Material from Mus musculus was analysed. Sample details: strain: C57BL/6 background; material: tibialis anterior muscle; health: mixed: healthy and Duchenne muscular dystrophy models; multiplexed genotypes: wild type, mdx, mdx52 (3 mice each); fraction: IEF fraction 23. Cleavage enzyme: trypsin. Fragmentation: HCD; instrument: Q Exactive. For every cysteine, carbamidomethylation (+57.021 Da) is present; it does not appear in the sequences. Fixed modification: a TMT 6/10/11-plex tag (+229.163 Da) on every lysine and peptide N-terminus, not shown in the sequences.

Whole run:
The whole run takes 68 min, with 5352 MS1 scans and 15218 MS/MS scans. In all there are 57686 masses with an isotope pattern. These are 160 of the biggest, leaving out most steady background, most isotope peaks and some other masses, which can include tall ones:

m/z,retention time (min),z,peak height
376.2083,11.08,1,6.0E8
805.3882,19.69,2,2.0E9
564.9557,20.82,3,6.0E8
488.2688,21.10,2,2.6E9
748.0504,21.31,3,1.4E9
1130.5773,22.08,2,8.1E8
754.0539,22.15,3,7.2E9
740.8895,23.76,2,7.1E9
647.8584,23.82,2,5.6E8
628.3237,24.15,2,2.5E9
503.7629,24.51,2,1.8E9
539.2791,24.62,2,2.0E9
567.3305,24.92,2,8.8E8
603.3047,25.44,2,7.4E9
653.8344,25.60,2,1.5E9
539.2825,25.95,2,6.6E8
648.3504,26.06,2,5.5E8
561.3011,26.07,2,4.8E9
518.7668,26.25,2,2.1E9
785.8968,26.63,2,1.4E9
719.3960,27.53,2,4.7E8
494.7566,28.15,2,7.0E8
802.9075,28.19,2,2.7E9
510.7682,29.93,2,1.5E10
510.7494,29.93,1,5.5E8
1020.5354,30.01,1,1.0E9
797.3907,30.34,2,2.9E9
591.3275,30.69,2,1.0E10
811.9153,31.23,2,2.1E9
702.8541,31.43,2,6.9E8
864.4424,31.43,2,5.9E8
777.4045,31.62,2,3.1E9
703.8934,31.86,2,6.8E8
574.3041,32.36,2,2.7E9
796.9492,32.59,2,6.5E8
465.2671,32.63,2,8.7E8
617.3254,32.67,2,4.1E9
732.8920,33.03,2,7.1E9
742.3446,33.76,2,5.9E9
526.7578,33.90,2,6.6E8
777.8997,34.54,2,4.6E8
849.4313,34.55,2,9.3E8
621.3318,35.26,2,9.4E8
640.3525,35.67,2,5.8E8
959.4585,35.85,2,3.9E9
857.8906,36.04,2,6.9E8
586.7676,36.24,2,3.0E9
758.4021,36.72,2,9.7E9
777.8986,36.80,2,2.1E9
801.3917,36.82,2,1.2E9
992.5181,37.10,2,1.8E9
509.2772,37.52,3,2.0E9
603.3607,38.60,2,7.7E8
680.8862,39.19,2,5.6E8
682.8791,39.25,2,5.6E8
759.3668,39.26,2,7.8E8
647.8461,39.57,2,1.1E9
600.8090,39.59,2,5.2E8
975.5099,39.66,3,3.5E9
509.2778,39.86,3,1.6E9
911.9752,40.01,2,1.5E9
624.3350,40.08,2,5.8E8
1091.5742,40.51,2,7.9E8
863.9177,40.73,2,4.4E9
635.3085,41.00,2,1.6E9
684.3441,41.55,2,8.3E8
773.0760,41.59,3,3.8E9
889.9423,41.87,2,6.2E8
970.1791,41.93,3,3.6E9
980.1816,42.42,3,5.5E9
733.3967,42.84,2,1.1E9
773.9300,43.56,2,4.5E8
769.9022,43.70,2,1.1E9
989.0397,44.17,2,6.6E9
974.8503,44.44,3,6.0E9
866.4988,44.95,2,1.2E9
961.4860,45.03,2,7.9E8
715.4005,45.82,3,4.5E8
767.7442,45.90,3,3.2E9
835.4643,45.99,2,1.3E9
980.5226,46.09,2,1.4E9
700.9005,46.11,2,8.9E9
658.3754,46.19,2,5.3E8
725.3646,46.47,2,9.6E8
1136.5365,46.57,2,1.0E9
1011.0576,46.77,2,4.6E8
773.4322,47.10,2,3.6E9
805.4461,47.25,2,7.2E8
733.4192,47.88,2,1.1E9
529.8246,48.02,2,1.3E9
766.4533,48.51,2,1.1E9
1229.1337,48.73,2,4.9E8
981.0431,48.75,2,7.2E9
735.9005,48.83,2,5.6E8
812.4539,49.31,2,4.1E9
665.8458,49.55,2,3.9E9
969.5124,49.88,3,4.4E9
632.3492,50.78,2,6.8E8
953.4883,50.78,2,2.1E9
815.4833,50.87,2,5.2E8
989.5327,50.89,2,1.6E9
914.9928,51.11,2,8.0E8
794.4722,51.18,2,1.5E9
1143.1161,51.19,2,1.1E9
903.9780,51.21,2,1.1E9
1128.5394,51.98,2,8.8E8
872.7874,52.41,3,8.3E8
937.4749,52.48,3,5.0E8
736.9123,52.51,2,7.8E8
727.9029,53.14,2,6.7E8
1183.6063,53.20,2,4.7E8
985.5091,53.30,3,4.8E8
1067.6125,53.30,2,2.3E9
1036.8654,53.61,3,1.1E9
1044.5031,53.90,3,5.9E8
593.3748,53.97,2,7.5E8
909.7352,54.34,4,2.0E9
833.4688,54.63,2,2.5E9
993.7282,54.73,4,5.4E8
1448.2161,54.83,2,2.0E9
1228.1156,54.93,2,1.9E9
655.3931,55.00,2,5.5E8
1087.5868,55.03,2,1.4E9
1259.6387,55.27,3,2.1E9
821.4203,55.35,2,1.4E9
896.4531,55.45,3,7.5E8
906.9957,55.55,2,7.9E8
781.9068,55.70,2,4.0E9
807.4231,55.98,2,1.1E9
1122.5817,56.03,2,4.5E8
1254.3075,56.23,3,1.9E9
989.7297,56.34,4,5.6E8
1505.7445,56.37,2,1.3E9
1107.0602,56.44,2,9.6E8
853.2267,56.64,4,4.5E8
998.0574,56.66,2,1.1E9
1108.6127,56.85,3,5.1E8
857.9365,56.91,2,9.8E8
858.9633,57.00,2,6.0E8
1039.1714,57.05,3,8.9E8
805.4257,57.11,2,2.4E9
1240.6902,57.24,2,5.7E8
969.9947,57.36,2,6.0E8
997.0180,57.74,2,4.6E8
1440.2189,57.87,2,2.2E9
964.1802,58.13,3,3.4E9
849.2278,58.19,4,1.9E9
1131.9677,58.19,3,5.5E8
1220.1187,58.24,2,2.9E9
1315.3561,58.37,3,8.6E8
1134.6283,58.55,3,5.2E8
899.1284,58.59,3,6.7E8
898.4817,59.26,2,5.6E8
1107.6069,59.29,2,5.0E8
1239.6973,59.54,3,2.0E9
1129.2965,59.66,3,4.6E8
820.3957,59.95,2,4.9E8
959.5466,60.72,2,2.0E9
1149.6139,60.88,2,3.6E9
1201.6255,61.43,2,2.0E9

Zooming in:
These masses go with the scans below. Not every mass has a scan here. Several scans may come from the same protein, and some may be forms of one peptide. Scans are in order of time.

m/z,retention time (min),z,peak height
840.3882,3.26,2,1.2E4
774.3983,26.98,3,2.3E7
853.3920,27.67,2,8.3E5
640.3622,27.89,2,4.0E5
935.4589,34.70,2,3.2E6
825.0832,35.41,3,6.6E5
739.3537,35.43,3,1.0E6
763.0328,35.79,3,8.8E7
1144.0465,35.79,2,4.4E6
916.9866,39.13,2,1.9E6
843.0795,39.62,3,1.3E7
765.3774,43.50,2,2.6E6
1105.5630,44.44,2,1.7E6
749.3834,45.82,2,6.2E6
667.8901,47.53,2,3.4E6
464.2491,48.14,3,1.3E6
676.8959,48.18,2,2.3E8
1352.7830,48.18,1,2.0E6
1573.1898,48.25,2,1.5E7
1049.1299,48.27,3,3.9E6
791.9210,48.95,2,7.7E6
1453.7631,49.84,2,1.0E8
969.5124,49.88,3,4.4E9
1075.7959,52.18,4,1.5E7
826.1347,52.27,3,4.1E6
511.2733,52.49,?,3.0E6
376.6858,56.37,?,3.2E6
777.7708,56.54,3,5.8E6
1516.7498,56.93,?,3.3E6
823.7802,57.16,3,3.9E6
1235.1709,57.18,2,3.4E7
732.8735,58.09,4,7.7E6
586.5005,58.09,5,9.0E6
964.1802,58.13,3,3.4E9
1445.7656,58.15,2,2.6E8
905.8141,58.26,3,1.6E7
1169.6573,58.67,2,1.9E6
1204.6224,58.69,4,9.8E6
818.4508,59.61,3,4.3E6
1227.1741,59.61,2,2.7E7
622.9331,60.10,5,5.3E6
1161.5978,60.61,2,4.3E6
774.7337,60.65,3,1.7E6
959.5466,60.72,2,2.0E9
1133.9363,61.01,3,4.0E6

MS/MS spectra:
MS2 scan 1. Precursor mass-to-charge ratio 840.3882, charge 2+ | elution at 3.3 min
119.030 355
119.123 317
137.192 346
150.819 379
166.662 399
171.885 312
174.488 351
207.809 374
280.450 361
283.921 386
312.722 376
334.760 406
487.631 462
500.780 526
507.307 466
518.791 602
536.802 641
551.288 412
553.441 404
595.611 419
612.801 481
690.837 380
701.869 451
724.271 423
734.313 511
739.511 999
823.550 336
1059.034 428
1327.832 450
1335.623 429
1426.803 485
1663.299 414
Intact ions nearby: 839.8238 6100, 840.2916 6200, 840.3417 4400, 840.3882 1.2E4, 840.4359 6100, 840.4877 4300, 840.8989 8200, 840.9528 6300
Annotated peaks: none
Likeliest peptide: none found

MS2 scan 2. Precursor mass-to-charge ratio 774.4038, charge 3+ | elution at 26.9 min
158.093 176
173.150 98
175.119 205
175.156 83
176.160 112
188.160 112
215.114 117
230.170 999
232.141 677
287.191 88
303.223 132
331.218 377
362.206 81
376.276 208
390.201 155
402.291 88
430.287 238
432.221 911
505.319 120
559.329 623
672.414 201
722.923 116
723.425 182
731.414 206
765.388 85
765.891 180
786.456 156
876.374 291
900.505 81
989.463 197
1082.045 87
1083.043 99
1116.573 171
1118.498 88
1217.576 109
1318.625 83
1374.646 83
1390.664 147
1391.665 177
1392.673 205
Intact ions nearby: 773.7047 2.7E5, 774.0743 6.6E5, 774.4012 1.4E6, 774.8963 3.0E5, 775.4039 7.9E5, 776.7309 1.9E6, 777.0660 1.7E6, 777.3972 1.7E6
Annotated peaks: 376.276: y(1)+, 505.319: y(2)+, 731.414: y(4)+, 390.201: b(1)+, 876.374: b(6)+, 989.463: b(7)+, 362.206: a(1)+, 230.170: intact tag
Likeliest peptide: CQEGGDIKEN[Deamidated]PEEK (confidence 55%); else CQEGGDIKENPEEK at M+1 (confidence 25%); else anything else (confidence 20%)
Protein: Junctophilin-1 (Jph1, Q9ET80), if the peptide is right

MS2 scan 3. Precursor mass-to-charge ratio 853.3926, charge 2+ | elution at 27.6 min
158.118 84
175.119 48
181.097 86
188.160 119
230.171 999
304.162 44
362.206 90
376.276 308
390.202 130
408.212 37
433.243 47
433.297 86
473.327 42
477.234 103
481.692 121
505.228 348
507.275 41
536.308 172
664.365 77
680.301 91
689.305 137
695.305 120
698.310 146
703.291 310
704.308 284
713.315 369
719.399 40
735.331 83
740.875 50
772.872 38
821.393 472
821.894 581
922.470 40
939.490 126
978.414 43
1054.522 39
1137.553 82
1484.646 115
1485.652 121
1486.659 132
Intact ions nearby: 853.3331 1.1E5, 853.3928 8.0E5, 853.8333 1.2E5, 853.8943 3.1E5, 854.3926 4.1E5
Annotated peaks: 376.276: y(1)+, 536.308: y(2)+, 664.365: y(3)+, 939.490: y(5)+, 1054.522: y(6)+, 390.202: b(1)+, 505.228: b(2)+, 922.470: y(5)-NH3+, 1137.553: y(7)-CH4SO+, 703.291: b(4)-CH4SO+, 978.414: b(6)-CH4SO+, 362.206: a(1)+, 477.234: a(2)+, 821.393: precursor-CH4SO++, 230.171: intact tag, 821.894: precursor-CH4SO++ isotope
Likeliest peptide: CDM[Oxidation]DQFQCK (confidence 99%)
Protein: Prolow-density lipoprotein receptor-related protein 1 (Lrp1, Q91ZX7)

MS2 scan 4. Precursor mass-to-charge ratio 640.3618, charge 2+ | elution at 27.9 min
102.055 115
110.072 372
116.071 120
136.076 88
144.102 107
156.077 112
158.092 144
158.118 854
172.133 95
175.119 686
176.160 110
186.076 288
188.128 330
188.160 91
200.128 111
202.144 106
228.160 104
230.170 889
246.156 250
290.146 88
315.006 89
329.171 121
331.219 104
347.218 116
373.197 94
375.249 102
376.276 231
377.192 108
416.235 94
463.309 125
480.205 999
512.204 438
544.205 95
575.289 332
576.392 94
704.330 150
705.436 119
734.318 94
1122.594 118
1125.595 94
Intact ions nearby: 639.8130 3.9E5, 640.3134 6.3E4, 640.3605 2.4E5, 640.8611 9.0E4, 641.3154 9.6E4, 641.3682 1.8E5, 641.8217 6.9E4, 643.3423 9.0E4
Annotated peaks: 376.276: y(1)+, 463.309: y(2)+, 576.392: y(3)+, 705.436: y(4)+, 331.219: b(1)+, 575.289: b(3)+, 704.330: b(4)+, 102.055: imm(E), 230.170: intact tag
Likeliest peptide: TEDELSK (confidence 90%)
Protein: Coiled-coil domain-containing protein 186 (Ccdc186, Q8C9S4)

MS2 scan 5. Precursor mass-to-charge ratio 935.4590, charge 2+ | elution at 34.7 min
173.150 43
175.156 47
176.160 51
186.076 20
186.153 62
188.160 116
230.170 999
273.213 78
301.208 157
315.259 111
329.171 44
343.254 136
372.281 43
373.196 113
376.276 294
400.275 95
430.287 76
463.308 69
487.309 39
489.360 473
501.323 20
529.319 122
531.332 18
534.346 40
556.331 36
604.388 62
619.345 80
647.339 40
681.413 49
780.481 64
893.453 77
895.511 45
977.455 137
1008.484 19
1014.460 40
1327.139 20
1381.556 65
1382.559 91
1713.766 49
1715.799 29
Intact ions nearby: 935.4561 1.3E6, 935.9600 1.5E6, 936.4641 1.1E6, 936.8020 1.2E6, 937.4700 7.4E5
Annotated peaks: 376.276: y(1)+, 489.360: y(2)+, 604.388: y(3)+, 893.453: y(5)+, 1008.484: y(6)+, 343.254: b(1)+, 430.287: b(2)+, 487.309: b(3)+, 647.339: b(4)+, 977.455: b(7)+, 1381.556: b(10)+, 315.259: a(1)+, 619.345: a(4)+, 230.170: intact tag, 1382.559: b(10)+ isotope
Likeliest peptide: LSGCSQDCEDLK (confidence 99%)
Protein: Prolow-density lipoprotein receptor-related protein 1 (Lrp1, Q91ZX7)

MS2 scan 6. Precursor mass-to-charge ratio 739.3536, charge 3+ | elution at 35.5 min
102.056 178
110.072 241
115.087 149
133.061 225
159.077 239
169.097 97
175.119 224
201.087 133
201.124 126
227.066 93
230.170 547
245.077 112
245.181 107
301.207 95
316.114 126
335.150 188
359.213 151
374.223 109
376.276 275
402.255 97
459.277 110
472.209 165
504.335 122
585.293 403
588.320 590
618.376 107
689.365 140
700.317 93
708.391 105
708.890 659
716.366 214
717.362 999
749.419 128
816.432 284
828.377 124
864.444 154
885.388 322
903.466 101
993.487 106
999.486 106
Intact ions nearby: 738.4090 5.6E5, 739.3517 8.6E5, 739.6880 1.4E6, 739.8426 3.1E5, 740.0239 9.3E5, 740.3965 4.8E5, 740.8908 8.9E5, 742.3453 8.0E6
Annotated peaks: 175.119: y(1)+, 335.150: y(2)+, 472.209: y(3)+, 585.293: y(4)+, 700.317: y(5)+, 828.377: y(7)+, 301.207: b(1)+, 402.255: b(2)+, 459.277: b(3)+, 588.320: b(4)+, 717.362: b(5)+, 816.432: b(6)+, 903.466: b(7)+, 689.365: a(5)+, 159.077: internal TG, 201.087: internal AE, 227.066: internal ED-H2O, 245.077: internal ED, 316.114: internal GEE, 102.056: imm(E), 110.072: imm(H), 230.170: intact tag
Likeliest peptide: ATGEEVSAEDLGGADLHCR (confidence 99%)
Protein: Methylcrotonoyl-CoA carboxylase beta chain, mitochondrial (Mccc2, Q3ULD5)

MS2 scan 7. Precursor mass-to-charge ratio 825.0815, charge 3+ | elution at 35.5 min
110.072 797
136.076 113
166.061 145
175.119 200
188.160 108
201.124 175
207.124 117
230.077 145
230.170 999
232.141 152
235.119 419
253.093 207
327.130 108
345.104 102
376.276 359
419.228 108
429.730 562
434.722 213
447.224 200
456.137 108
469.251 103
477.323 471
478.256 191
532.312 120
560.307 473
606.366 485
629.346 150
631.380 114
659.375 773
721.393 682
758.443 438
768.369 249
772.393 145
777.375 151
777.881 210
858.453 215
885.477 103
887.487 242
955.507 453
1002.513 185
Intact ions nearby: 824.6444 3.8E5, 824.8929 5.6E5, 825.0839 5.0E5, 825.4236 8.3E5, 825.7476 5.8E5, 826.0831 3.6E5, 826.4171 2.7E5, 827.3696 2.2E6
Annotated peaks: 376.276: y(1)+, 477.323: y(2)+, 606.366: y(3)+, 721.393: y(4)+, 858.453: y(5)+, 429.730: y(5)++, 955.507: y(6)+, 478.256: y(6)++, 447.224: b(2)+, 560.307: b(3)+, 659.375: b(4)+, 758.443: b(5)+, 887.487: b(6)+, 1002.513: b(7)+, 469.251: y(6)-H2O++, 419.228: a(2)+, 532.312: a(3)+, 631.380: a(4)+, 201.124: internal VT, 207.124: internal PH-CO, 230.077: internal DN, 235.119: internal PH, 253.093: internal HD, 345.104: internal DND, 110.072: imm(H), 230.170: intact tag
Likeliest peptide: GCLVVEDNDSVTPHDETK (confidence 99%)
Protein: Pseudouridylate synthase 7 homolog (Pus7, Q91VU7)

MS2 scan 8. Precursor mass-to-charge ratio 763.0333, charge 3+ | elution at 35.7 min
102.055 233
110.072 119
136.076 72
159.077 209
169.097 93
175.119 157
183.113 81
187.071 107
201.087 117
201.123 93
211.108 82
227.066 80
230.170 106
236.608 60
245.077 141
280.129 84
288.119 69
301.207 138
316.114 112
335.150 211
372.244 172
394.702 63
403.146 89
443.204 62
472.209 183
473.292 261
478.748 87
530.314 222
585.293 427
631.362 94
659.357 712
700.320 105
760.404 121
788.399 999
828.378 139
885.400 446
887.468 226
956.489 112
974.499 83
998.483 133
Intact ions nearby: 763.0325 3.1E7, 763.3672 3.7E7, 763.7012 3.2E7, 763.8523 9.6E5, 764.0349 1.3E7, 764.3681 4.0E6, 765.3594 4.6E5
Compared with scan 6, this peptide measures about 71.04 Da heavier. The peaks in common include scan 6's b(1)+, y(1)+, y(2)+, y(3)+, y(4)+, y(5)+ and y(7)+. Shifted by that mass: that scan's b(2)+ to 473.292 (b(3)+ here), b(3)+ to 530.314 (b(4)+ here), b(4)+ to 659.357 (b(5)+ here), b(5)+ to 788.399 (b(6)+ here), b(6)+ to 887.468 (b(7)+ here).
Annotated peaks: 175.119: y(1)+, 335.150: y(2)+, 472.209: y(3)+, 236.608: y(3)++, 585.293: y(4)+, 700.320: y(5)+, 828.378: y(7)+, 885.400: y(8)+, 443.204: y(8)++, 998.483: y(9)+, 301.207: b(1)+, 372.244: b(2)+, 473.292: b(3)+, 530.314: b(4)+, 659.357: b(5)+, 788.399: b(6)+, 887.468: b(7)+, 974.499: b(8)+, 956.489: b(8)-H2O+, 631.362: a(5)+, 760.404: a(6)+, 159.077: internal TG, 187.071: internal GE, 201.087: internal AE, 227.066: internal ED-H2O, 245.077: internal ED, 288.119: internal TGE, 316.114: internal GEE, 403.146: internal SAED, 102.055: imm(E), 110.072: imm(H), 230.170: intact tag
Likeliest peptide: AATGEEVSAEDLGGADLHCR (confidence 99%)
Protein: Methylcrotonoyl-CoA carboxylase beta chain, mitochondrial (Mccc2, Q3ULD5)

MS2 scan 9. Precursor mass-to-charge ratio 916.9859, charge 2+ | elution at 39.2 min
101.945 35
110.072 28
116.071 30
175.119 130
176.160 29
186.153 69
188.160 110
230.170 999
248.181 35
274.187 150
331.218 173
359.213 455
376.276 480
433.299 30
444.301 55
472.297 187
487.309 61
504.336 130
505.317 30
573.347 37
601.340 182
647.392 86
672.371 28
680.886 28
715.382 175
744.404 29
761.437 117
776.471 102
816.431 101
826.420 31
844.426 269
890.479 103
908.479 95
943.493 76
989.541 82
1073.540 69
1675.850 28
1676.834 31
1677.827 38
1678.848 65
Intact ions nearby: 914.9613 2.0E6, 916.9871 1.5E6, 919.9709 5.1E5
Annotated peaks: 376.276: y(1)+, 504.336: y(2)+, 647.392: y(3)+, 761.437: y(4)+, 890.479: y(5)+, 989.541: y(6)+, 359.213: b(1)+, 472.297: b(2)+, 601.340: b(3)+, 715.382: b(4)+, 844.426: b(5)+, 943.493: b(6)+, 487.309: y(2)-NH3+, 744.404: y(4)-NH3+, 826.420: b(5)-H2O+, 331.218: a(1)+, 444.301: a(2)+, 573.347: a(3)+, 816.431: a(5)+, 908.479: precursor-NH3++, 230.170: intact tag
Likeliest peptide: ELENEVENE[Methyl]QK (confidence 90%)
Protein: Myosin-4 (Myh4, Q5SX39)

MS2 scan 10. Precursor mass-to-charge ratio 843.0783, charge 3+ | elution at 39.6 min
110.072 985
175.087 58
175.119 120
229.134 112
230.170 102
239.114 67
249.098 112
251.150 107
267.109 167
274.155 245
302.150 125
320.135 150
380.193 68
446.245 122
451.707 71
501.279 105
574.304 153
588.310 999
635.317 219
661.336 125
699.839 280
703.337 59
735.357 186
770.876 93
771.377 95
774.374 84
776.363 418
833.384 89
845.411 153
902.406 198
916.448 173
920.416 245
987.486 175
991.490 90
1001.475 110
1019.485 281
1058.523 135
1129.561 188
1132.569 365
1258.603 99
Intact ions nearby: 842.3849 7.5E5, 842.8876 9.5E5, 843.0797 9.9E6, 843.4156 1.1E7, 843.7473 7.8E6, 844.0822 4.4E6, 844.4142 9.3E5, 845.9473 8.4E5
Annotated peaks: 175.119: y(1)+, 501.279: y(5)+, 588.310: y(6)+, 703.337: y(7)+, 774.374: y(8)+, 845.411: y(9)+, 916.448: y(10)+, 987.486: y(11)+, 1058.523: y(12)+, 1129.561: y(13)+, 1258.603: y(14)+, 446.245: b(2)+, 574.304: b(3)+, 661.336: b(4)+, 776.363: b(5)+, 833.384: b(6)+, 920.416: b(7)+, 1019.485: b(8)+, 1132.569: b(9)+, 635.317: b(10)++, 699.839: b(11)++, 735.357: b(12)++, 770.876: b(13)++, 902.406: b(7)-H2O+, 1001.475: b(8)-H2O+, 991.490: a(8)+, 239.114: internal HE-CO, 249.098: internal HE-H2O, 251.150: internal LH, 267.109: internal HE, 380.193: internal LHE, 110.072: imm(H), 230.170: intact tag, 771.377: b(13)++ isotope
Likeliest peptide: SEQSN[Deamidated]GSVLHEAAAAAADSPAGTR (confidence 99%)
Protein: Junctophilin-1 (Jph1, Q9ET80)

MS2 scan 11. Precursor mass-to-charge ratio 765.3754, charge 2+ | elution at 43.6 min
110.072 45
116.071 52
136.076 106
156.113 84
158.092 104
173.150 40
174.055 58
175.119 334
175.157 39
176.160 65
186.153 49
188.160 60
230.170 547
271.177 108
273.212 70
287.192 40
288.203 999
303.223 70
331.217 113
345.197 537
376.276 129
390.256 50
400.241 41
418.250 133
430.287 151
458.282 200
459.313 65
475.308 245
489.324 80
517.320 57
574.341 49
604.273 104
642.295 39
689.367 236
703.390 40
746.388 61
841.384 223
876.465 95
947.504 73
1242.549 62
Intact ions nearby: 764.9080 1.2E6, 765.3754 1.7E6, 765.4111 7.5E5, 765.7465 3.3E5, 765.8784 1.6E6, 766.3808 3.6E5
Annotated peaks: 175.119: y(1)+, 288.203: y(2)+, 841.384: y(6)+, 331.217: b(1)+, 418.250: b(2)+, 517.320: b(3)+, 574.341: b(4)+, 689.367: b(5)+, 746.388: b(6)+, 1242.549: b(9)+, 158.092: y(1)-NH3+, 271.177: y(2)-NH3+, 604.273: y(4)-NH3+, 400.241: b(2)-H2O+, 303.223: a(1)+, 390.256: a(2)+, 489.324: a(3)+, 136.076: imm(Y), 230.170: intact tag
Likeliest peptide: TSVGDGYW[Dioxidation]DLR (confidence 85%); else anything else (confidence 15%)
Protein: Diacylglycerol O-acyltransferase 1 (Dgat1, Q9Z2A7)

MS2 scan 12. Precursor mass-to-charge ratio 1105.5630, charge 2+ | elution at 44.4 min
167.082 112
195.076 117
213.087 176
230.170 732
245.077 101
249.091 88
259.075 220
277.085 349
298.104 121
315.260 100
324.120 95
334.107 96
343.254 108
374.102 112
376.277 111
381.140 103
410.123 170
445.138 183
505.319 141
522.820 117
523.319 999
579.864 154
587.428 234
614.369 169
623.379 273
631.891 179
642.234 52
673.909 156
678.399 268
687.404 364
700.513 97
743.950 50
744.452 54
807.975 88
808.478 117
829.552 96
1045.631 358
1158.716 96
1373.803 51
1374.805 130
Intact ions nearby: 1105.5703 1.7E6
Annotated peaks: 410.123: y(3)+, 587.428: b(1)+, 700.513: b(2)+, 829.552: b(3)+, 1045.631: b(5)+, 1158.716: b(6)+, 623.379: b(7)++, 1373.803: b(8)+, 687.404: b(8)++, 743.950: b(9)++, 807.975: b(10)++, 245.077: y(2)-H2O+, 614.369: b(7)-H2O++, 678.399: b(8)-H2O++, 334.107: internal GEM[Oxidation], 230.170: intact tag, 744.452: b(9)++ isotope, 808.478: b(10)++ isotope
Likeliest peptide: KLETDISQIQGEM[Oxidation]ED (confidence 99%)
Protein: Myosin-4 (Myh4, Q5SX39) (or a close relative)

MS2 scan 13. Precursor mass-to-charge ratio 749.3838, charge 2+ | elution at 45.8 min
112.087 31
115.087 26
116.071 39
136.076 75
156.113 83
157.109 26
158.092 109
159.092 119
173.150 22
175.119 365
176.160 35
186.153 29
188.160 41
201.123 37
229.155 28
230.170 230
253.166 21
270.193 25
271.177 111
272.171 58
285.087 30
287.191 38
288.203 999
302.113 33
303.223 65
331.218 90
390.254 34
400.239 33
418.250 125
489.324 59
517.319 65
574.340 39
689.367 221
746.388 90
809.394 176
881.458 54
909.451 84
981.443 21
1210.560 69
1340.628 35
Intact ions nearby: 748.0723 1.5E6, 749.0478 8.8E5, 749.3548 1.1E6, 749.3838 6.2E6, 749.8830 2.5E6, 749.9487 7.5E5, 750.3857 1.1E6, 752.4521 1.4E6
Compared with scan 11, the neutral mass is about 31.98 Da lighter. Recurring here: scan 11's b(1)+, b(2)+, b(3)+, b(4)+, b(5)+, b(6)+, y(1)+ and y(2)+. Moved by the same mass: that scan's b(9)+ to 1210.560, y(6)+ to 809.394.
Annotated peaks: 175.119: y(1)+, 288.203: y(2)+, 809.394: y(6)+, 981.443: y(8)+, 331.218: b(1)+, 418.250: b(2)+, 517.319: b(3)+, 574.340: b(4)+, 689.367: b(5)+, 746.388: b(6)+, 909.451: b(7)+, 1210.560: b(9)+, 157.109: y(1)-H2O+, 158.092: y(1)-NH3+, 270.193: y(2)-H2O+, 271.177: y(2)-NH3+, 400.239: b(2)-H2O+, 303.223: a(1)+, 390.254: a(2)+, 489.324: a(3)+, 881.458: a(7)+, 302.113: internal WD, 112.087: imm(R-NH3), 136.076: imm(Y), 159.092: imm(W), 230.170: intact tag
Likeliest peptide: TSVGDGYWDLR (confidence 99%)
Protein: Diacylglycerol O-acyltransferase 1 (Dgat1, Q9Z2A7)

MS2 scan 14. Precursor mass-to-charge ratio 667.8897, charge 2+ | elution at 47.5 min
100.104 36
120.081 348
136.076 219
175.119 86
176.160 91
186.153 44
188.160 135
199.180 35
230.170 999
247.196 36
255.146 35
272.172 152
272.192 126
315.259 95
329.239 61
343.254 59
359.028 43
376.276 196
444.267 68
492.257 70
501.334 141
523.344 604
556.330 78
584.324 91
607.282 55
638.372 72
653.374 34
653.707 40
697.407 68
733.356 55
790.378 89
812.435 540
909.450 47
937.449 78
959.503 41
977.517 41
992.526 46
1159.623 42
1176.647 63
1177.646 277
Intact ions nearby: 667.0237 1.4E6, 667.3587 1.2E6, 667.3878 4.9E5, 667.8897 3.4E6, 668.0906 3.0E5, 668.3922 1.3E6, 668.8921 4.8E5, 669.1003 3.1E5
Annotated peaks: 376.276: y(1)+, 523.344: y(2)+, 638.372: y(3)+, 992.526: y(7)+, 343.254: b(1)+, 584.324: b(4)+, 697.407: b(5)+, 812.435: b(6)+, 959.503: b(7)+, 315.259: a(1)+, 556.330: a(4)+, 120.081: imm(F), 230.170: intact tag
Likeliest peptide: ID[Dehydrated]GSLDFK (confidence 70%); else IDGS[Dehydrated]LDFK (confidence 20%)
Protein: Fibrinogen gamma chain (Fgg, Q8VCM7)

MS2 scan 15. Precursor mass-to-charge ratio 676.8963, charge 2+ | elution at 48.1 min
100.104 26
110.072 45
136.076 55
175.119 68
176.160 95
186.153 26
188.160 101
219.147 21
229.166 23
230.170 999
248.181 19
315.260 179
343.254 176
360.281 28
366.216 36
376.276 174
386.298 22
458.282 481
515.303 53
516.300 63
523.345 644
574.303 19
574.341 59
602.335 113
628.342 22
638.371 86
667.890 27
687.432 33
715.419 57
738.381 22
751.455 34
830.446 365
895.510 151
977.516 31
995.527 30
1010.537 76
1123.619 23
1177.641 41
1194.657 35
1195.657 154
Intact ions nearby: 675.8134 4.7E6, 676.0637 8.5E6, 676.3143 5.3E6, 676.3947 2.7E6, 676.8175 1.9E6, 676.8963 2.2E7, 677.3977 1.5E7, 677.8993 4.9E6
Annotated peaks: 376.276: y(1)+, 523.345: y(2)+, 638.371: y(3)+, 751.455: y(4)+, 895.510: y(6)+, 1010.537: y(7)+, 343.254: b(1)+, 458.282: b(2)+, 515.303: b(3)+, 602.335: b(4)+, 715.419: b(5)+, 830.446: b(6)+, 977.516: b(7)+, 315.260: a(1)+, 574.341: a(4)+, 667.890: precursor-H2O++, 230.170: intact tag
Likeliest peptide: IDGSLDFK (confidence 99%)
Protein: Fibrinogen gamma chain (Fgg, Q8VCM7)

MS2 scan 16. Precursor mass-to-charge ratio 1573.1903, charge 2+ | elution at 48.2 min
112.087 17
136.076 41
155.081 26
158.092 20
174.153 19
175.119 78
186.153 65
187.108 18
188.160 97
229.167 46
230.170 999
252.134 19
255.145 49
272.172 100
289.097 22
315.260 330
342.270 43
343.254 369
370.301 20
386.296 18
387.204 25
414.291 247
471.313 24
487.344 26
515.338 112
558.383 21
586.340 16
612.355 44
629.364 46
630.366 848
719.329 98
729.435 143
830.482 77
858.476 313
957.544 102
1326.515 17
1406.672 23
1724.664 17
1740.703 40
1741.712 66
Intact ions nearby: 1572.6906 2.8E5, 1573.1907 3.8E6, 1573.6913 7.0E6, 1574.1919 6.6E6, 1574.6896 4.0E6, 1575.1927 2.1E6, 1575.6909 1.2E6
Annotated peaks: 175.119: y(1)+, 272.172: y(2)+, 719.329: y(5)+, 1326.515: y(11)+, 1740.703: y(15)+, 343.254: b(1)+, 414.291: b(2)+, 515.338: b(3)+, 630.366: b(4)+, 729.435: b(5)+, 858.476: b(6)+, 957.544: b(7)+, 158.092: y(1)-NH3+, 255.145: y(2)-NH3+, 612.355: b(4)-H2O+, 315.260: a(1)+, 386.296: a(2)+, 487.344: a(3)+, 830.482: a(6)+, 155.081: internal PG, 252.134: internal PPG, 289.097: internal CQ, 112.087: imm(R-NH3), 136.076: imm(Y), 230.170: intact tag, 1741.712: y(15)+ isotope
Likeliest peptide: IATDVEVCQCPPGYSGSSCETCWPR (confidence 99%)
Protein: Laminin subunit alpha-2 (Lama2, Q60675)

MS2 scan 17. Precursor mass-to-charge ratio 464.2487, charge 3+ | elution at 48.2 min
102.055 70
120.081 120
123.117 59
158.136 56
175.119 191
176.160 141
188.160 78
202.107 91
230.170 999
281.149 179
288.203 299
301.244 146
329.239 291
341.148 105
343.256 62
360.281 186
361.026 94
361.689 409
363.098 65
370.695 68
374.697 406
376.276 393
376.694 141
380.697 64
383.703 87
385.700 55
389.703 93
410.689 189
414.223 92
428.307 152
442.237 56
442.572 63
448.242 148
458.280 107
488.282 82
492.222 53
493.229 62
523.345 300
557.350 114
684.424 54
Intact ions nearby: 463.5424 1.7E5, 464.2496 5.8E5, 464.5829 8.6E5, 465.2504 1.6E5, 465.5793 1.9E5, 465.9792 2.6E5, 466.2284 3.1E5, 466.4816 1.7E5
Against scan 15, the neutral mass is about 37.95 Da heavier. Shared peaks include that scan's b(1)+, b(2)+, y(1)+ and y(2)+.
Annotated peaks: 376.276: y(1)+, 523.345: y(2)+, 343.256: b(1)+, 458.280: b(2)+, 120.081: imm(F), 230.170: intact tag
Likeliest peptide: IDGSLDFK with a calcium ion in place of two protons (+37.947 Da) (unlocalised) (confidence 90%)
Protein: Fibrinogen gamma chain (Fgg, Q8VCM7)

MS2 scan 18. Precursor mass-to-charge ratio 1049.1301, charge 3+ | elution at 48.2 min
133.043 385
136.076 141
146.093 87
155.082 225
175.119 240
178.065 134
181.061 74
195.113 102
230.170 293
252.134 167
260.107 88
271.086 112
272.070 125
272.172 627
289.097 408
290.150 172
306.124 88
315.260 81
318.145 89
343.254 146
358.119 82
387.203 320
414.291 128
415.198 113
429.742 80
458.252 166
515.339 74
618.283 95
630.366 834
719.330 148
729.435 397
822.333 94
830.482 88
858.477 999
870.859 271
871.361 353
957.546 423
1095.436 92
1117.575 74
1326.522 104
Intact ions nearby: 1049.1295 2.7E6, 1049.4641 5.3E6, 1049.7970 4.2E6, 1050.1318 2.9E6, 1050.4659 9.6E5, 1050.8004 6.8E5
Same neutral mass as scan 16, at another charge and at about the same time. The peaks in common include scan 16's b(4)+, b(5)+, b(6)+, b(7)+, y(1)+, y(2)+, y(5)+ and y(11)+.
Annotated peaks: 175.119: y(1)+, 272.172: y(2)+, 458.252: y(3)+, 618.283: y(4)+, 719.330: y(5)+, 1095.436: y(8)+, 1326.522: y(11)+, 822.333: y(14)++, 870.859: y(15)++, 343.254: b(1)+, 414.291: b(2)+, 515.339: b(3)+, 630.366: b(4)+, 729.435: b(5)+, 858.477: b(6)+, 957.546: b(7)+, 1117.575: b(8)+, 315.260: a(1)+, 830.482: a(6)+, 155.082: internal PG, 195.113: internal PP, 252.134: internal PPG, 260.107: internal VC, 289.097: internal CQ, 318.145: internal PGY, 415.198: internal PPGY, 133.043: imm(C(cam)), 136.076: imm(Y), 230.170: intact tag, 871.361: y(15)++ isotope
Likeliest peptide: IATDVEVCQCPPGYSGSSCETCWPR (confidence 99%)
Protein: Laminin subunit alpha-2 (Lama2, Q60675)

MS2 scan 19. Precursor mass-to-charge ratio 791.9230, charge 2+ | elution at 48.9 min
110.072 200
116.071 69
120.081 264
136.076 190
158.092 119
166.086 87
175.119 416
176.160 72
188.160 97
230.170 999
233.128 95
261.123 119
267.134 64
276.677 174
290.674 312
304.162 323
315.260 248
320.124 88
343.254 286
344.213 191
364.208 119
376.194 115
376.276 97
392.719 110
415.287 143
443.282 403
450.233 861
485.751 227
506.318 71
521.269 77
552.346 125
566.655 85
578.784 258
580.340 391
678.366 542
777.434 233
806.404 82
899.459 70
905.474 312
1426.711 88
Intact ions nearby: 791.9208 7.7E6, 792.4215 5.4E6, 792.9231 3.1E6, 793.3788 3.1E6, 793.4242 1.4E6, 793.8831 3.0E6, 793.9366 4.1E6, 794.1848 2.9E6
Annotated peaks: 175.119: y(1)+, 304.162: y(2)+, 806.404: y(6)+, 905.474: y(7)+, 343.254: b(1)+, 506.318: b(2)+, 678.366: b(4)+, 777.434: b(5)+, 158.092: y(1)-NH3+, 315.260: a(1)+, 136.076: imm(Y), 230.170: intact tag
Likeliest peptide: LYGDVPYIEER (confidence 99%)
Protein: CTP synthase 2 (Ctps2, P70303)

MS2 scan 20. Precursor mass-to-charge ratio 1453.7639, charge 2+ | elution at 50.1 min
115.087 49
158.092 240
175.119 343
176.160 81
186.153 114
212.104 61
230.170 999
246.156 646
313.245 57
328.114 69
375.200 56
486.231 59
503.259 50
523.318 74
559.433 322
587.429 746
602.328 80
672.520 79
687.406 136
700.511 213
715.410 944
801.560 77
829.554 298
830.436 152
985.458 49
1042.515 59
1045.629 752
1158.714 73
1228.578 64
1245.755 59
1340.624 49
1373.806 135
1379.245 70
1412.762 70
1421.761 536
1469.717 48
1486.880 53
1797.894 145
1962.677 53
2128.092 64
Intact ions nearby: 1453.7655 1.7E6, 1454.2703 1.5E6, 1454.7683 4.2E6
Compared with scan 12, the neutral mass is about 696.40 Da heavier. Recurring here: scan 12's b(1)+, b(2)+, b(3)+, b(5)+, b(6)+ and b(8)+.
Annotated peaks: 175.119: y(1)+, 246.156: y(2)+, 375.200: y(3)+, 503.259: y(4)+, 602.328: y(5)+, 715.410: y(6)+, 830.436: y(7)+, 587.429: b(1)+, 700.511: b(2)+, 829.554: b(3)+, 1045.629: b(5)+, 1158.714: b(6)+, 1245.755: b(7)+, 1373.806: b(8)+, 1486.880: b(9)+, 158.092: y(1)-NH3+, 486.231: y(4)-NH3+, 1042.515: y(9)-CH4SO+, 1228.578: y(11)-CH4SO+, 1469.717: y(13)-CH4SO+, 1797.894: y(16)-CH4SO+, 559.433: a(1)+, 672.520: a(2)+, 801.560: a(3)+, 1421.761: precursor-CH4SO++, 230.170: intact tag
Likeliest peptide: KLETDISQIQGEM[Oxidation]EDIVQEAR (confidence 99%)
Protein: Myosin-4 (Myh4, Q5SX39) (or a close relative)

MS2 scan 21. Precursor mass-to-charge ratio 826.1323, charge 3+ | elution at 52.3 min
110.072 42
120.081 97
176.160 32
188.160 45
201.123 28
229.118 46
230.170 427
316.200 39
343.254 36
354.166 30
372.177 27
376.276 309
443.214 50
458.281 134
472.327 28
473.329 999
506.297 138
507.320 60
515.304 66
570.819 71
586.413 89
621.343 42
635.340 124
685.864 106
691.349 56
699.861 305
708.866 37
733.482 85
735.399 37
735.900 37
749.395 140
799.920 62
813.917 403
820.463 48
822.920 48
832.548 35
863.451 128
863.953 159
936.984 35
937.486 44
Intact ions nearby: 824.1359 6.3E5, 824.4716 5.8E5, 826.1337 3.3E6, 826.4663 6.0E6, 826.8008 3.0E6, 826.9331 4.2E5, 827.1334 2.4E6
Annotated peaks: 376.276: y(1)+, 473.329: y(2)+, 586.413: y(3)+, 343.254: b(1)+, 863.451: b(13)-NH3++, 936.984: b(14)-NH3++, 120.081: imm(F), 230.170: intact tag, 863.953: b(13)-NH3++ isotope, 937.486: b(14)-NH3++ isotope
Likeliest peptide: INPVEFNPEFVARM[Oxidation]IPK at M+1 (confidence 30%); else IN[Deamidated]PVEFNPEFVARM[Oxidation]IPK (confidence 15%); else LGCRQFVTATDVVRGNPK (confidence 10%); else anything else (confidence 45%)
Protein: Multifunctional methyltransferase subunit TRM112-like protein (Trmt112, Q9DCG9), if the peptide is right

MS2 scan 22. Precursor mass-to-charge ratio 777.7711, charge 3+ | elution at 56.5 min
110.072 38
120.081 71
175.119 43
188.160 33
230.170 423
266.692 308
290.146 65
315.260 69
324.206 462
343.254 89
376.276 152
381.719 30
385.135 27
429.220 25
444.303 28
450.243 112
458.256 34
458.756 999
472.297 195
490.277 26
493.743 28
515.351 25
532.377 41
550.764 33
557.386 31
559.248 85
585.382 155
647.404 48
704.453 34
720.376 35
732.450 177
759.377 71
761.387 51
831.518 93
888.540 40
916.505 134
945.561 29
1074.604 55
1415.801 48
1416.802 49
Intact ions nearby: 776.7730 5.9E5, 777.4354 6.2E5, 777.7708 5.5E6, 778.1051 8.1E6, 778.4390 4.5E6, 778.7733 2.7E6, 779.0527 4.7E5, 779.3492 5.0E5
Annotated peaks: 376.276: y(1)+, 532.377: y(2)+, 266.692: y(2)++, 647.404: y(3)+, 324.206: y(3)++, 381.719: y(4)++, 916.505: y(6)+, 458.756: y(6)++, 343.254: b(1)+, 472.297: b(2)+, 585.382: b(3)+, 732.450: b(4)+, 831.518: b(5)+, 888.540: b(6)+, 945.561: b(7)+, 1074.604: b(8)+, 1415.801: b(11)+, 515.351: y(2)-NH3+, 450.243: y(6)-NH3++, 315.260: a(1)+, 444.303: a(2)+, 557.386: a(3)+, 704.453: a(4)+, 385.135: internal DPGD, 120.081: imm(F), 230.170: intact tag, 1416.802: b(11)+ isotope
Likeliest peptide: IELFVGGELIDPGDDRK (confidence 99%)
Protein: Ubiquitin carboxyl-terminal hydrolase 9X (Usp9x, P70398)

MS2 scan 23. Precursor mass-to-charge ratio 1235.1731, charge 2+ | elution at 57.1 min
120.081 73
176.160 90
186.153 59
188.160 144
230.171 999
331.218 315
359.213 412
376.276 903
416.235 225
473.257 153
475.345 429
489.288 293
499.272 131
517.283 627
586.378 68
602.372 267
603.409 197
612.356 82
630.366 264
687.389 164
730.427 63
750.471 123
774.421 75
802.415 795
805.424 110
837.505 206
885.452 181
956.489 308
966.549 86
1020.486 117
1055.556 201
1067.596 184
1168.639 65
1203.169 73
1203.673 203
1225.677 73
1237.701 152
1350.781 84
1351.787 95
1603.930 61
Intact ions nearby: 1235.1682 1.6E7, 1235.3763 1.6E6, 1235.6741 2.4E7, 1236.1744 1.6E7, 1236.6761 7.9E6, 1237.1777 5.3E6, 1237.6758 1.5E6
Annotated peaks: 376.276: y(1)+, 475.345: y(2)+, 603.409: y(3)+, 750.471: y(4)+, 837.505: y(5)+, 966.549: y(6)+, 1067.596: y(7)+, 1237.701: y(9)+, 1350.781: y(10)+, 359.213: b(1)+, 416.235: b(2)+, 517.283: b(3)+, 630.366: b(4)+, 687.389: b(5)+, 802.415: b(6)+, 1020.486: b(8)+, 586.378: y(3)-NH3+, 1603.930: y(13)-CH4SO+, 499.272: b(3)-H2O+, 612.356: b(4)-H2O+, 885.452: b(7)-CH4SO+, 956.489: b(8)-CH4SO+, 1055.556: b(9)-CH4SO+, 1168.639: b(10)-CH4SO+, 331.218: a(1)+, 489.288: a(3)+, 602.372: a(4)+, 774.421: a(6)+, 1203.169: precursor-CH4SO++, 120.081: imm(F), 230.171: intact tag, 1203.673: precursor-CH4SO++ isotope, 1351.787: y(10)+ isotope
Likeliest peptide: EGTIGDM[Oxidation]AVLGITESFQVK (confidence 99%)
Protein: T-complex protein 1 subunit beta (Cct2, P80314)

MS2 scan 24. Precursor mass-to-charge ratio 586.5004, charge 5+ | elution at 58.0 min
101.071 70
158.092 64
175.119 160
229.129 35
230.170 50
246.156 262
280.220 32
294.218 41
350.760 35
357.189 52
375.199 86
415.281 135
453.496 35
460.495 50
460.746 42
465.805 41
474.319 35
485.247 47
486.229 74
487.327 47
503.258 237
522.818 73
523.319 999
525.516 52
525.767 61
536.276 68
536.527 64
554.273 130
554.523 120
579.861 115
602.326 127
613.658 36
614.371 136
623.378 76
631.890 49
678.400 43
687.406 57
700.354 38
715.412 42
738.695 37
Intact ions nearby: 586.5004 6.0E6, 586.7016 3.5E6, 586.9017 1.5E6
Compared with scan 20, this peptide measures about 21.95 Da heavier. The peaks in common include that scan's y(1)+, y(2)+, y(3)+, y(4)+, y(5)+ and y(6)+.
Annotated peaks: 175.119: y(1)+, 246.156: y(2)+, 375.199: y(3)+, 503.258: y(4)+, 602.326: y(5)+, 715.412: y(6)+, 294.218: b(1)++, 350.760: b(2)++, 415.281: b(3)++, 465.805: b(4)++, 523.319: b(5)++, 579.861: b(6)++, 623.378: b(7)++, 687.406: b(8)++, 158.092: y(1)-NH3+, 229.129: y(2)-NH3+, 357.189: y(3)-H2O+, 485.247: y(4)-H2O+, 486.229: y(4)-NH3+, 614.371: b(7)-H2O++, 678.400: b(8)-H2O++, 101.071: imm(Q), 230.170: intact tag
Likeliest peptide: KLETDISQIQGEMEDIVQEAR, carrying a calcium ion in place of two protons (+37.947 Da) at an undetermined site (confidence 90%)
Protein: Myosin-4 (Myh4, Q5SX39) (or a close relative)

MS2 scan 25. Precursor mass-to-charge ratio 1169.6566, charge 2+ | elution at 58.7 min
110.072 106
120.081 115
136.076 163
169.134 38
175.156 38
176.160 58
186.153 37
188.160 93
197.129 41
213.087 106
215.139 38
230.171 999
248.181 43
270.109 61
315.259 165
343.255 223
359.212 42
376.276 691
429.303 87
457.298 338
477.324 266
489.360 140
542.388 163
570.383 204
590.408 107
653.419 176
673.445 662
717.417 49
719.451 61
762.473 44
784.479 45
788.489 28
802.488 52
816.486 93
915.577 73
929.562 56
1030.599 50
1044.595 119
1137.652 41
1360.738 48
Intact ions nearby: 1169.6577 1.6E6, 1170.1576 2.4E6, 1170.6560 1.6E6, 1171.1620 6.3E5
Annotated peaks: 376.276: y(1)+, 477.324: y(2)+, 673.445: y(4)+, 802.488: y(5)+, 915.577: y(6)+, 1030.599: y(7)+, 343.255: b(1)+, 457.298: b(2)+, 570.383: b(3)+, 717.417: b(4)+, 784.479: y(5)-H2O+, 653.419: b(4)-CH4SO+, 816.486: b(5)-CH4SO+, 929.562: b(6)-CH4SO+, 1044.595: b(7)-CH4SO+, 315.259: a(1)+, 429.303: a(2)+, 542.388: a(3)+, 1137.652: precursor-CH4SO++, 169.134: internal PV-CO, 197.129: internal PV, 136.076: imm(Y), 230.171: intact tag
Likeliest peptide: LNLM[Oxidation]YIDSIDLEPVTK (confidence 99%)
Protein: CTP synthase 2 (Ctps2, P70303)

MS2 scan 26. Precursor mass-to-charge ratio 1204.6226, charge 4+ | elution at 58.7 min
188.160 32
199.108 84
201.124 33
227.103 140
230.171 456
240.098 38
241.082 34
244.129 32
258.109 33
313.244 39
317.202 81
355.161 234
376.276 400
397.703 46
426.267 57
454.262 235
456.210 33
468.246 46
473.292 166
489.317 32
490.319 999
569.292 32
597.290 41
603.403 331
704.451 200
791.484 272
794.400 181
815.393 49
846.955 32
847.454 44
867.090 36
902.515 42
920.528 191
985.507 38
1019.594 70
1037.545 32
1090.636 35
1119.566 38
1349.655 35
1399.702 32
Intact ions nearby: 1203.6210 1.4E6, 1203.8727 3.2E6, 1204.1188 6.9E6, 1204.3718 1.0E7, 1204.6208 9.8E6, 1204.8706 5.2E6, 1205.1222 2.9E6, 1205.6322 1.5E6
Annotated peaks: 376.276: y(1)+, 490.319: y(2)+, 603.403: y(3)+, 704.451: y(4)+, 791.484: y(5)+, 920.528: y(6)+, 1019.594: y(7)+, 1090.636: y(8)+, 317.202: b(1)+, 454.262: b(2)+, 794.400: b(5)+, 397.703: b(5)++, 1119.566: b(8)+, 846.955: b(11)++, 867.090: b(19)+++, 1349.655: b(20)++, 473.292: y(2)-NH3+, 902.515: y(6)-H2O+, 426.267: a(2)+, 199.108: internal TP, 201.124: internal VT, 227.103: internal PE, 240.098: internal EQ-H2O, 258.109: internal EQ, 355.161: internal PEQ, 456.210: internal TPEQ, 468.246: internal PEQI, 597.290: internal PEQIE, 230.171: intact tag, 847.454: b(11)++ isotope
Likeliest peptide: SHPQDPIDTKDFEQECGVGVVVTPEQIEEAVESTINK at M+3 (confidence 90%)
Protein: Glutamine--tRNA ligase (Qars1, Q8BML9)

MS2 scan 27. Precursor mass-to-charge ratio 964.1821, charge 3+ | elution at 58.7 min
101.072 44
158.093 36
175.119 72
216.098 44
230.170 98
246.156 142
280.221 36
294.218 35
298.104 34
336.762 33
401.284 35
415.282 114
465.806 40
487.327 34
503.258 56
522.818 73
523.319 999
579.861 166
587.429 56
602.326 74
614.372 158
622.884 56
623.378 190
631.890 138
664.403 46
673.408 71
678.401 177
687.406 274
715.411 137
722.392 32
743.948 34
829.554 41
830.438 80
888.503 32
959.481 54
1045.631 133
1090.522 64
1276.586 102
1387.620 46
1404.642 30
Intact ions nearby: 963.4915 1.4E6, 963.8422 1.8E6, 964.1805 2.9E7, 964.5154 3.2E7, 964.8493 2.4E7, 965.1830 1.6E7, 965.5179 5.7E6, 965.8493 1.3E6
Against scan 20, this peptide measures about 15.99 Da lighter. Shared peaks include that scan's b(3)+, b(5)+, y(1)+, y(2)+, y(4)+, y(5)+, y(6)+ and y(7)+.
Annotated peaks: 175.119: y(1)+, 246.156: y(2)+, 503.258: y(4)+, 602.326: y(5)+, 715.411: y(6)+, 830.438: y(7)+, 959.481: y(8)+, 1090.522: y(9)+, 1276.586: y(11)+, 1404.642: y(12)+, 587.429: b(1)+, 294.218: b(1)++, 829.554: b(3)+, 415.282: b(3)++, 465.806: b(4)++, 1045.631: b(5)+, 523.319: b(5)++, 579.861: b(6)++, 623.378: b(7)++, 687.406: b(8)++, 743.948: b(9)++, 158.093: y(1)-NH3+, 1387.620: y(12)-NH3+, 614.372: b(7)-H2O++, 678.401: b(8)-H2O++, 216.098: internal SQ, 101.072: imm(Q), 230.170: intact tag
Likeliest peptide: KLETDISQIQGEMEDIVQEAR (confidence 99%)
Protein: Myosin-4 (Myh4, Q5SX39) (or a close relative)

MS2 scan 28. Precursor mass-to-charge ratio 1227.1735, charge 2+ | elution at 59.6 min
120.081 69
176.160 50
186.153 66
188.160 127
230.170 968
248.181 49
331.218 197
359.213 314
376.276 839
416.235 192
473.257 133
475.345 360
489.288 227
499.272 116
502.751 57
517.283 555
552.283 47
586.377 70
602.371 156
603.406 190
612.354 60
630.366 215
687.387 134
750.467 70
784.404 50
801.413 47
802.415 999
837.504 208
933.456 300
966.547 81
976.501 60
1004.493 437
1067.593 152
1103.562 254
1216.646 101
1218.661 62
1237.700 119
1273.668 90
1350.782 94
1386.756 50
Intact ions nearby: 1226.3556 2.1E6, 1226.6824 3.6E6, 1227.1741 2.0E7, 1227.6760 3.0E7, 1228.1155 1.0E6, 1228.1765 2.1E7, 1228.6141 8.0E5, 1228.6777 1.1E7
Relative to scan 23, this peptide measures about 16.00 Da lighter. Shared peaks include that scan's y(2)+, y(3)+, y(4)+, y(5)+, y(6)+, y(7)+, y(9)+ and y(10)+. Shifted by that mass: scan 23's b(8)+ to 1004.493.
Annotated peaks: 376.276: y(1)+, 475.345: y(2)+, 603.406: y(3)+, 750.467: y(4)+, 837.504: y(5)+, 966.547: y(6)+, 1067.593: y(7)+, 1237.700: y(9)+, 1350.782: y(10)+, 359.213: b(1)+, 416.235: b(2)+, 517.283: b(3)+, 630.366: b(4)+, 687.387: b(5)+, 802.415: b(6)+, 933.456: b(7)+, 1004.493: b(8)+, 1103.562: b(9)+, 1216.646: b(10)+, 1273.668: b(11)+, 1386.756: b(12)+, 586.377: y(3)-NH3+, 499.272: b(3)-H2O+, 612.354: b(4)-H2O+, 784.404: b(6)-H2O+, 331.218: a(1)+, 489.288: a(3)+, 602.371: a(4)+, 976.501: a(8)+, 1218.661: precursor-NH3++, 120.081: imm(F), 230.170: intact tag
Likeliest peptide: EGTIGDMAVLGITESFQVK (confidence 99%)
Protein: T-complex protein 1 subunit beta (Cct2, P80314)

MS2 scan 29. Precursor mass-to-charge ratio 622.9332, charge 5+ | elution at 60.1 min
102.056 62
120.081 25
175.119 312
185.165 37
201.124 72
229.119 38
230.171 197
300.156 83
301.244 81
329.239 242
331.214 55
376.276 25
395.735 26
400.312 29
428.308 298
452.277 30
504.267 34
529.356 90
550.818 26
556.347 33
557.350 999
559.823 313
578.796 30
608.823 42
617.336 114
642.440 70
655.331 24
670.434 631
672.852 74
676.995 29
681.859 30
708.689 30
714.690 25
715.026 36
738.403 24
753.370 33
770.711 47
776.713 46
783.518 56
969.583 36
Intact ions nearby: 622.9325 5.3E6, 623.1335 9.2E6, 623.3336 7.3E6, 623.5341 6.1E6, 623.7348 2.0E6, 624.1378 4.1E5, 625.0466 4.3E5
Annotated peaks: none
Likeliest peptide: no reliable match

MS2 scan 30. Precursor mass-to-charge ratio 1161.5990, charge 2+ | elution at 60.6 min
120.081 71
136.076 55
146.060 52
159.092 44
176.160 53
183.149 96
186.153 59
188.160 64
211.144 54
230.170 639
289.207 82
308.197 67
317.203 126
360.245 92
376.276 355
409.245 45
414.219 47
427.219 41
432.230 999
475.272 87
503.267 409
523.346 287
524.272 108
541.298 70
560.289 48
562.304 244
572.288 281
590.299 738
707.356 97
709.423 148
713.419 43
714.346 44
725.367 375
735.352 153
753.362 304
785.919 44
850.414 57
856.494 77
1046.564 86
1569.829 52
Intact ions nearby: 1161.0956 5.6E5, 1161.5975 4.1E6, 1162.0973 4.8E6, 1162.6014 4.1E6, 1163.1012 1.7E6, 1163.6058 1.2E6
Annotated peaks: 376.276: y(1)+, 523.346: y(2)+, 709.423: y(3)+, 856.494: y(4)+, 1046.564: y(5)+, 1569.829: y(10)+, 317.203: b(1)+, 432.230: b(2)+, 503.267: b(3)+, 590.299: b(4)+, 753.362: b(5)+, 850.414: b(6)+, 414.219: b(2)-H2O+, 572.288: b(4)-H2O+, 735.352: b(5)-H2O+, 289.207: a(1)+, 475.272: a(3)+, 562.304: a(4)+, 725.367: a(5)+, 183.149: internal PI-CO, 211.144: internal PI, 308.197: internal PPI, 409.245: internal PPIT, 427.219: internal PITD, 524.272: internal PPITD, 714.346: internal PPITDW[Trp->Kynurenin], 120.081: imm(F), 136.076: imm(Y), 159.092: imm(W), 230.170: intact tag
Likeliest peptide: SDASYPPITDW[Trp->Kynurenin]FWFK (confidence 90%)
Protein: Basigin (Bsg, P18572)

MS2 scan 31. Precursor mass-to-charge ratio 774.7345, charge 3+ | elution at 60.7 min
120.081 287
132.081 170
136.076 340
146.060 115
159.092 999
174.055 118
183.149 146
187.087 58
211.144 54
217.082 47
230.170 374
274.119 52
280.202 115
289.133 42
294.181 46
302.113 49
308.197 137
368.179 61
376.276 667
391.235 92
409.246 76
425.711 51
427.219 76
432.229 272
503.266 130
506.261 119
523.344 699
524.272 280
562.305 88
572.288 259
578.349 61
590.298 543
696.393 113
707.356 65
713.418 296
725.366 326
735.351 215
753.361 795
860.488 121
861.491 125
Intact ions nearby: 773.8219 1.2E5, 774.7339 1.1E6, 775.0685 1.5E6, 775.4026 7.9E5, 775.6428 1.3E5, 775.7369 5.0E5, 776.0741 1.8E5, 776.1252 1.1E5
Same neutral mass as scan 30, in a different charge state and at about the same time. A modification may sit on another residue here, which would move the fragments between the two sites. Shared peaks include scan 30's b(2)+, b(3)+, b(4)+, b(5)+, y(1)+ and y(2)+.
Annotated peaks: 376.276: y(1)+, 523.344: y(2)+, 713.418: y(3)+, 860.488: y(4)+, 432.229: b(2)+, 503.266: b(3)+, 590.298: b(4)+, 753.361: b(5)+, 696.393: y(3)-NH3+, 572.288: b(4)-H2O+, 735.351: b(5)-H2O+, 562.305: a(4)+, 725.366: a(5)+, 183.149: internal PI-CO, 211.144: internal PI, 217.082: internal TD, 274.119: internal DW-CO, 302.113: internal DW, 308.197: internal PPI, 409.246: internal PPIT, 427.219: internal PITD, 524.272: internal PPITD, 120.081: imm(F), 136.076: imm(Y), 159.092: imm(W), 230.170: intact tag, 861.491: y(4)+ isotope
Likeliest peptide: SDASYPPITDWFW[Trp->Kynurenin]FK (confidence 90%)
Protein: Basigin (Bsg, P18572)

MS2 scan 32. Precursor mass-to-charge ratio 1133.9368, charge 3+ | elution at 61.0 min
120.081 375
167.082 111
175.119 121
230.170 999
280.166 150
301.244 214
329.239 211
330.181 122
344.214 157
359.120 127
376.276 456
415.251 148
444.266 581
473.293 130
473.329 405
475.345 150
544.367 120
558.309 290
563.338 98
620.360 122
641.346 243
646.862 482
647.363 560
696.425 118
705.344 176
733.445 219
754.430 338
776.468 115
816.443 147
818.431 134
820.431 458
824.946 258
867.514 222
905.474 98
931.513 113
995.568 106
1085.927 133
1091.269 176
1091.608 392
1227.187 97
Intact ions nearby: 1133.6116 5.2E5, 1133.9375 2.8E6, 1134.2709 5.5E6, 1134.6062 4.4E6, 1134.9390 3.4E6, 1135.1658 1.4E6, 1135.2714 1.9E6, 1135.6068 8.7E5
Annotated peaks: 175.119: y(1)+, 329.239: b(1)+, 444.266: b(2)+, 558.309: b(3)+, 705.344: b(4)+, 818.431: b(5)+, 931.513: b(6)+, 820.431: y(7)-CH4SO+, 641.346: b(4)-CH4SO+, 754.430: b(5)-CH4SO+, 867.514: b(6)-CH4SO+, 995.568: b(7)-CH4SO+, 301.244: a(1)+, 120.081: imm(F), 230.170: intact tag
Likeliest peptide: VDNM[Oxidation]IIQSISLLDQLDKDINTFSM[Oxidation]R (confidence 90%)
Protein: Nucleolar protein 56 (Nop56, Q9D6Z1)

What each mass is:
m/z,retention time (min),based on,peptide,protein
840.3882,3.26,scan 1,not assigned,-
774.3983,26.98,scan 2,CQEGGDIKEN[Deamidated]PEEK (uncertain),"Jph1, if the peptide is right"
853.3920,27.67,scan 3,CDM[Oxidation]DQFQCK,Lrp1
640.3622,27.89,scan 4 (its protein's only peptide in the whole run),TEDELSK,Ccdc186 (rests on one peptide)
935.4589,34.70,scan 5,LSGCSQDCEDLK,Lrp1
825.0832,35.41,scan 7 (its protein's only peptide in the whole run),GCLVVEDNDSVTPHDETK,Pus7 (rests on one peptide)
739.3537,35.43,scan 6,ATGEEVSAEDLGGADLHCR,Mccc2
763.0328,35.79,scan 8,AATGEEVSAEDLGGADLHCR,Mccc2
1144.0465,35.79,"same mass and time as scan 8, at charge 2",AATGEEVSAEDLGGADLHCR,Mccc2
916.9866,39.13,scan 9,ELENEVENE[Methyl]QK,Myh4
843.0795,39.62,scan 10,SEQSN[Deamidated]GSVLHEAAAAAADSPAGTR,Jph1
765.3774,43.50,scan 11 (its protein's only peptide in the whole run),TSVGDGYW[Dioxidation]DLR,Dgat1 (rests on one peptide)
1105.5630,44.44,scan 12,KLETDISQIQGEM[Oxidation]ED,Myh4 (or a close relative)
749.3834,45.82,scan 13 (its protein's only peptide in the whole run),TSVGDGYWDLR,Dgat1 (rests on one peptide)
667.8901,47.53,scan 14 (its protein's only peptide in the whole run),ID[Dehydrated]GSLDFK (site uncertain),Fgg (rests on one peptide)
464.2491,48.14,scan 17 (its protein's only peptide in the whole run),IDGSLDFK with a calcium ion in place of two protons (+37.947 Da) (unlocalised),Fgg (rests on one peptide)
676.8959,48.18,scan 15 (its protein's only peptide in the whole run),IDGSLDFK,Fgg (rests on one peptide)
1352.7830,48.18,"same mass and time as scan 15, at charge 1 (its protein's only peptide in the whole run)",IDGSLDFK,Fgg (rests on one peptide)
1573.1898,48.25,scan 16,IATDVEVCQCPPGYSGSSCETCWPR,Lama2
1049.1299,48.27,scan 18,IATDVEVCQCPPGYSGSSCETCWPR,Lama2
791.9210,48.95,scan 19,LYGDVPYIEER,Ctps2
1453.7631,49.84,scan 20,KLETDISQIQGEM[Oxidation]EDIVQEAR,Myh4 (or a close relative)
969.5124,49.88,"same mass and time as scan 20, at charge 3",KLETDISQIQGEM[Oxidation]EDIVQEAR,Myh4 (or a close relative)
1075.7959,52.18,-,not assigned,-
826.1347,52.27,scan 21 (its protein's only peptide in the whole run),INPVEFNPEFVARM[Oxidation]IPK at M+1 (only a guess),"Trmt112, if the peptide is right (rests on one peptide)"
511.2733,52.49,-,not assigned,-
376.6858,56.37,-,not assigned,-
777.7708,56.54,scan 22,IELFVGGELIDPGDDRK,Usp9x
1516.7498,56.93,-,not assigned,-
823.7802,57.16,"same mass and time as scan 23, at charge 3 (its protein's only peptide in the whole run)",EGTIGDM[Oxidation]AVLGITESFQVK,Cct2 (rests on one peptide)
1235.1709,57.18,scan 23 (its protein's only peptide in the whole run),EGTIGDM[Oxidation]AVLGITESFQVK,Cct2 (rests on one peptide)
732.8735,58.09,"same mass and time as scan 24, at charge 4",KLETDISQIQGEMEDIVQEAR with a calcium ion in place of two protons (+37.947 Da); the site is not settled,Myh4 (or a close relative)
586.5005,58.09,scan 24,KLETDISQIQGEMEDIVQEAR with a calcium ion in place of two protons (+37.947 Da) (unlocalised),Myh4 (or a close relative)
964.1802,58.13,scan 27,KLETDISQIQGEMEDIVQEAR,Myh4 (or a close relative)
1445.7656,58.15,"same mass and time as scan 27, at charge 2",KLETDISQIQGEMEDIVQEAR,Myh4 (or a close relative)
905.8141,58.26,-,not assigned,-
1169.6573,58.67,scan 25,LNLM[Oxidation]YIDSIDLEPVTK,Ctps2
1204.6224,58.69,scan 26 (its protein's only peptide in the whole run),SHPQDPIDTKDFEQECGVGVVVTPEQIEEAVESTINK at M+3,Qars1 (rests on one peptide)
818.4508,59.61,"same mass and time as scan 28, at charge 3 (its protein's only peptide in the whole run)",EGTIGDMAVLGITESFQVK,Cct2 (rests on one peptide)
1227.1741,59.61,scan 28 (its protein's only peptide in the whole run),EGTIGDMAVLGITESFQVK,Cct2 (rests on one peptide)
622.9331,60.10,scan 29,not assigned,-
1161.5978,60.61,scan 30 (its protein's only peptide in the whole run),SDASYPPITDW[Trp->Kynurenin]FWFK,Bsg (rests on one peptide)
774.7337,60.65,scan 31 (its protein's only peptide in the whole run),SDASYPPITDWFW[Trp->Kynurenin]FK,Bsg (rests on one peptide)
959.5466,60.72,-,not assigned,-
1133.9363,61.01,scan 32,VDNM[Oxidation]IIQSISLLDQLDKDINTFSM[Oxidation]R,Nop56

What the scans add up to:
- Scans 3 and 5: 2 peptides of Prolow-density lipoprotein receptor-related protein 1 (Lrp1, Q91ZX7). These scans cover residues 2950-2961 and 3614-3622 of its 4545 residues.
- Scans 6 and 8: 2 peptides of Methylcrotonoyl-CoA carboxylase beta chain, mitochondrial (Mccc2, Q3ULD5). These scans cover residues 249-268 of its 563 residues.
- Scans 9, 12, 20, 24 and 27: 3 peptides of Myosin-4 (Myh4, Q5SX39). These scans cover residues 1733-1753 and 1825-1835 of its 1939 residues. 2 of the peptides could also come from a close relative.
- Scans 19 and 25: 2 peptides of CTP synthase 2 (Ctps2, P70303). These scans cover residues 332-347 and 467-477 of its 586 residues.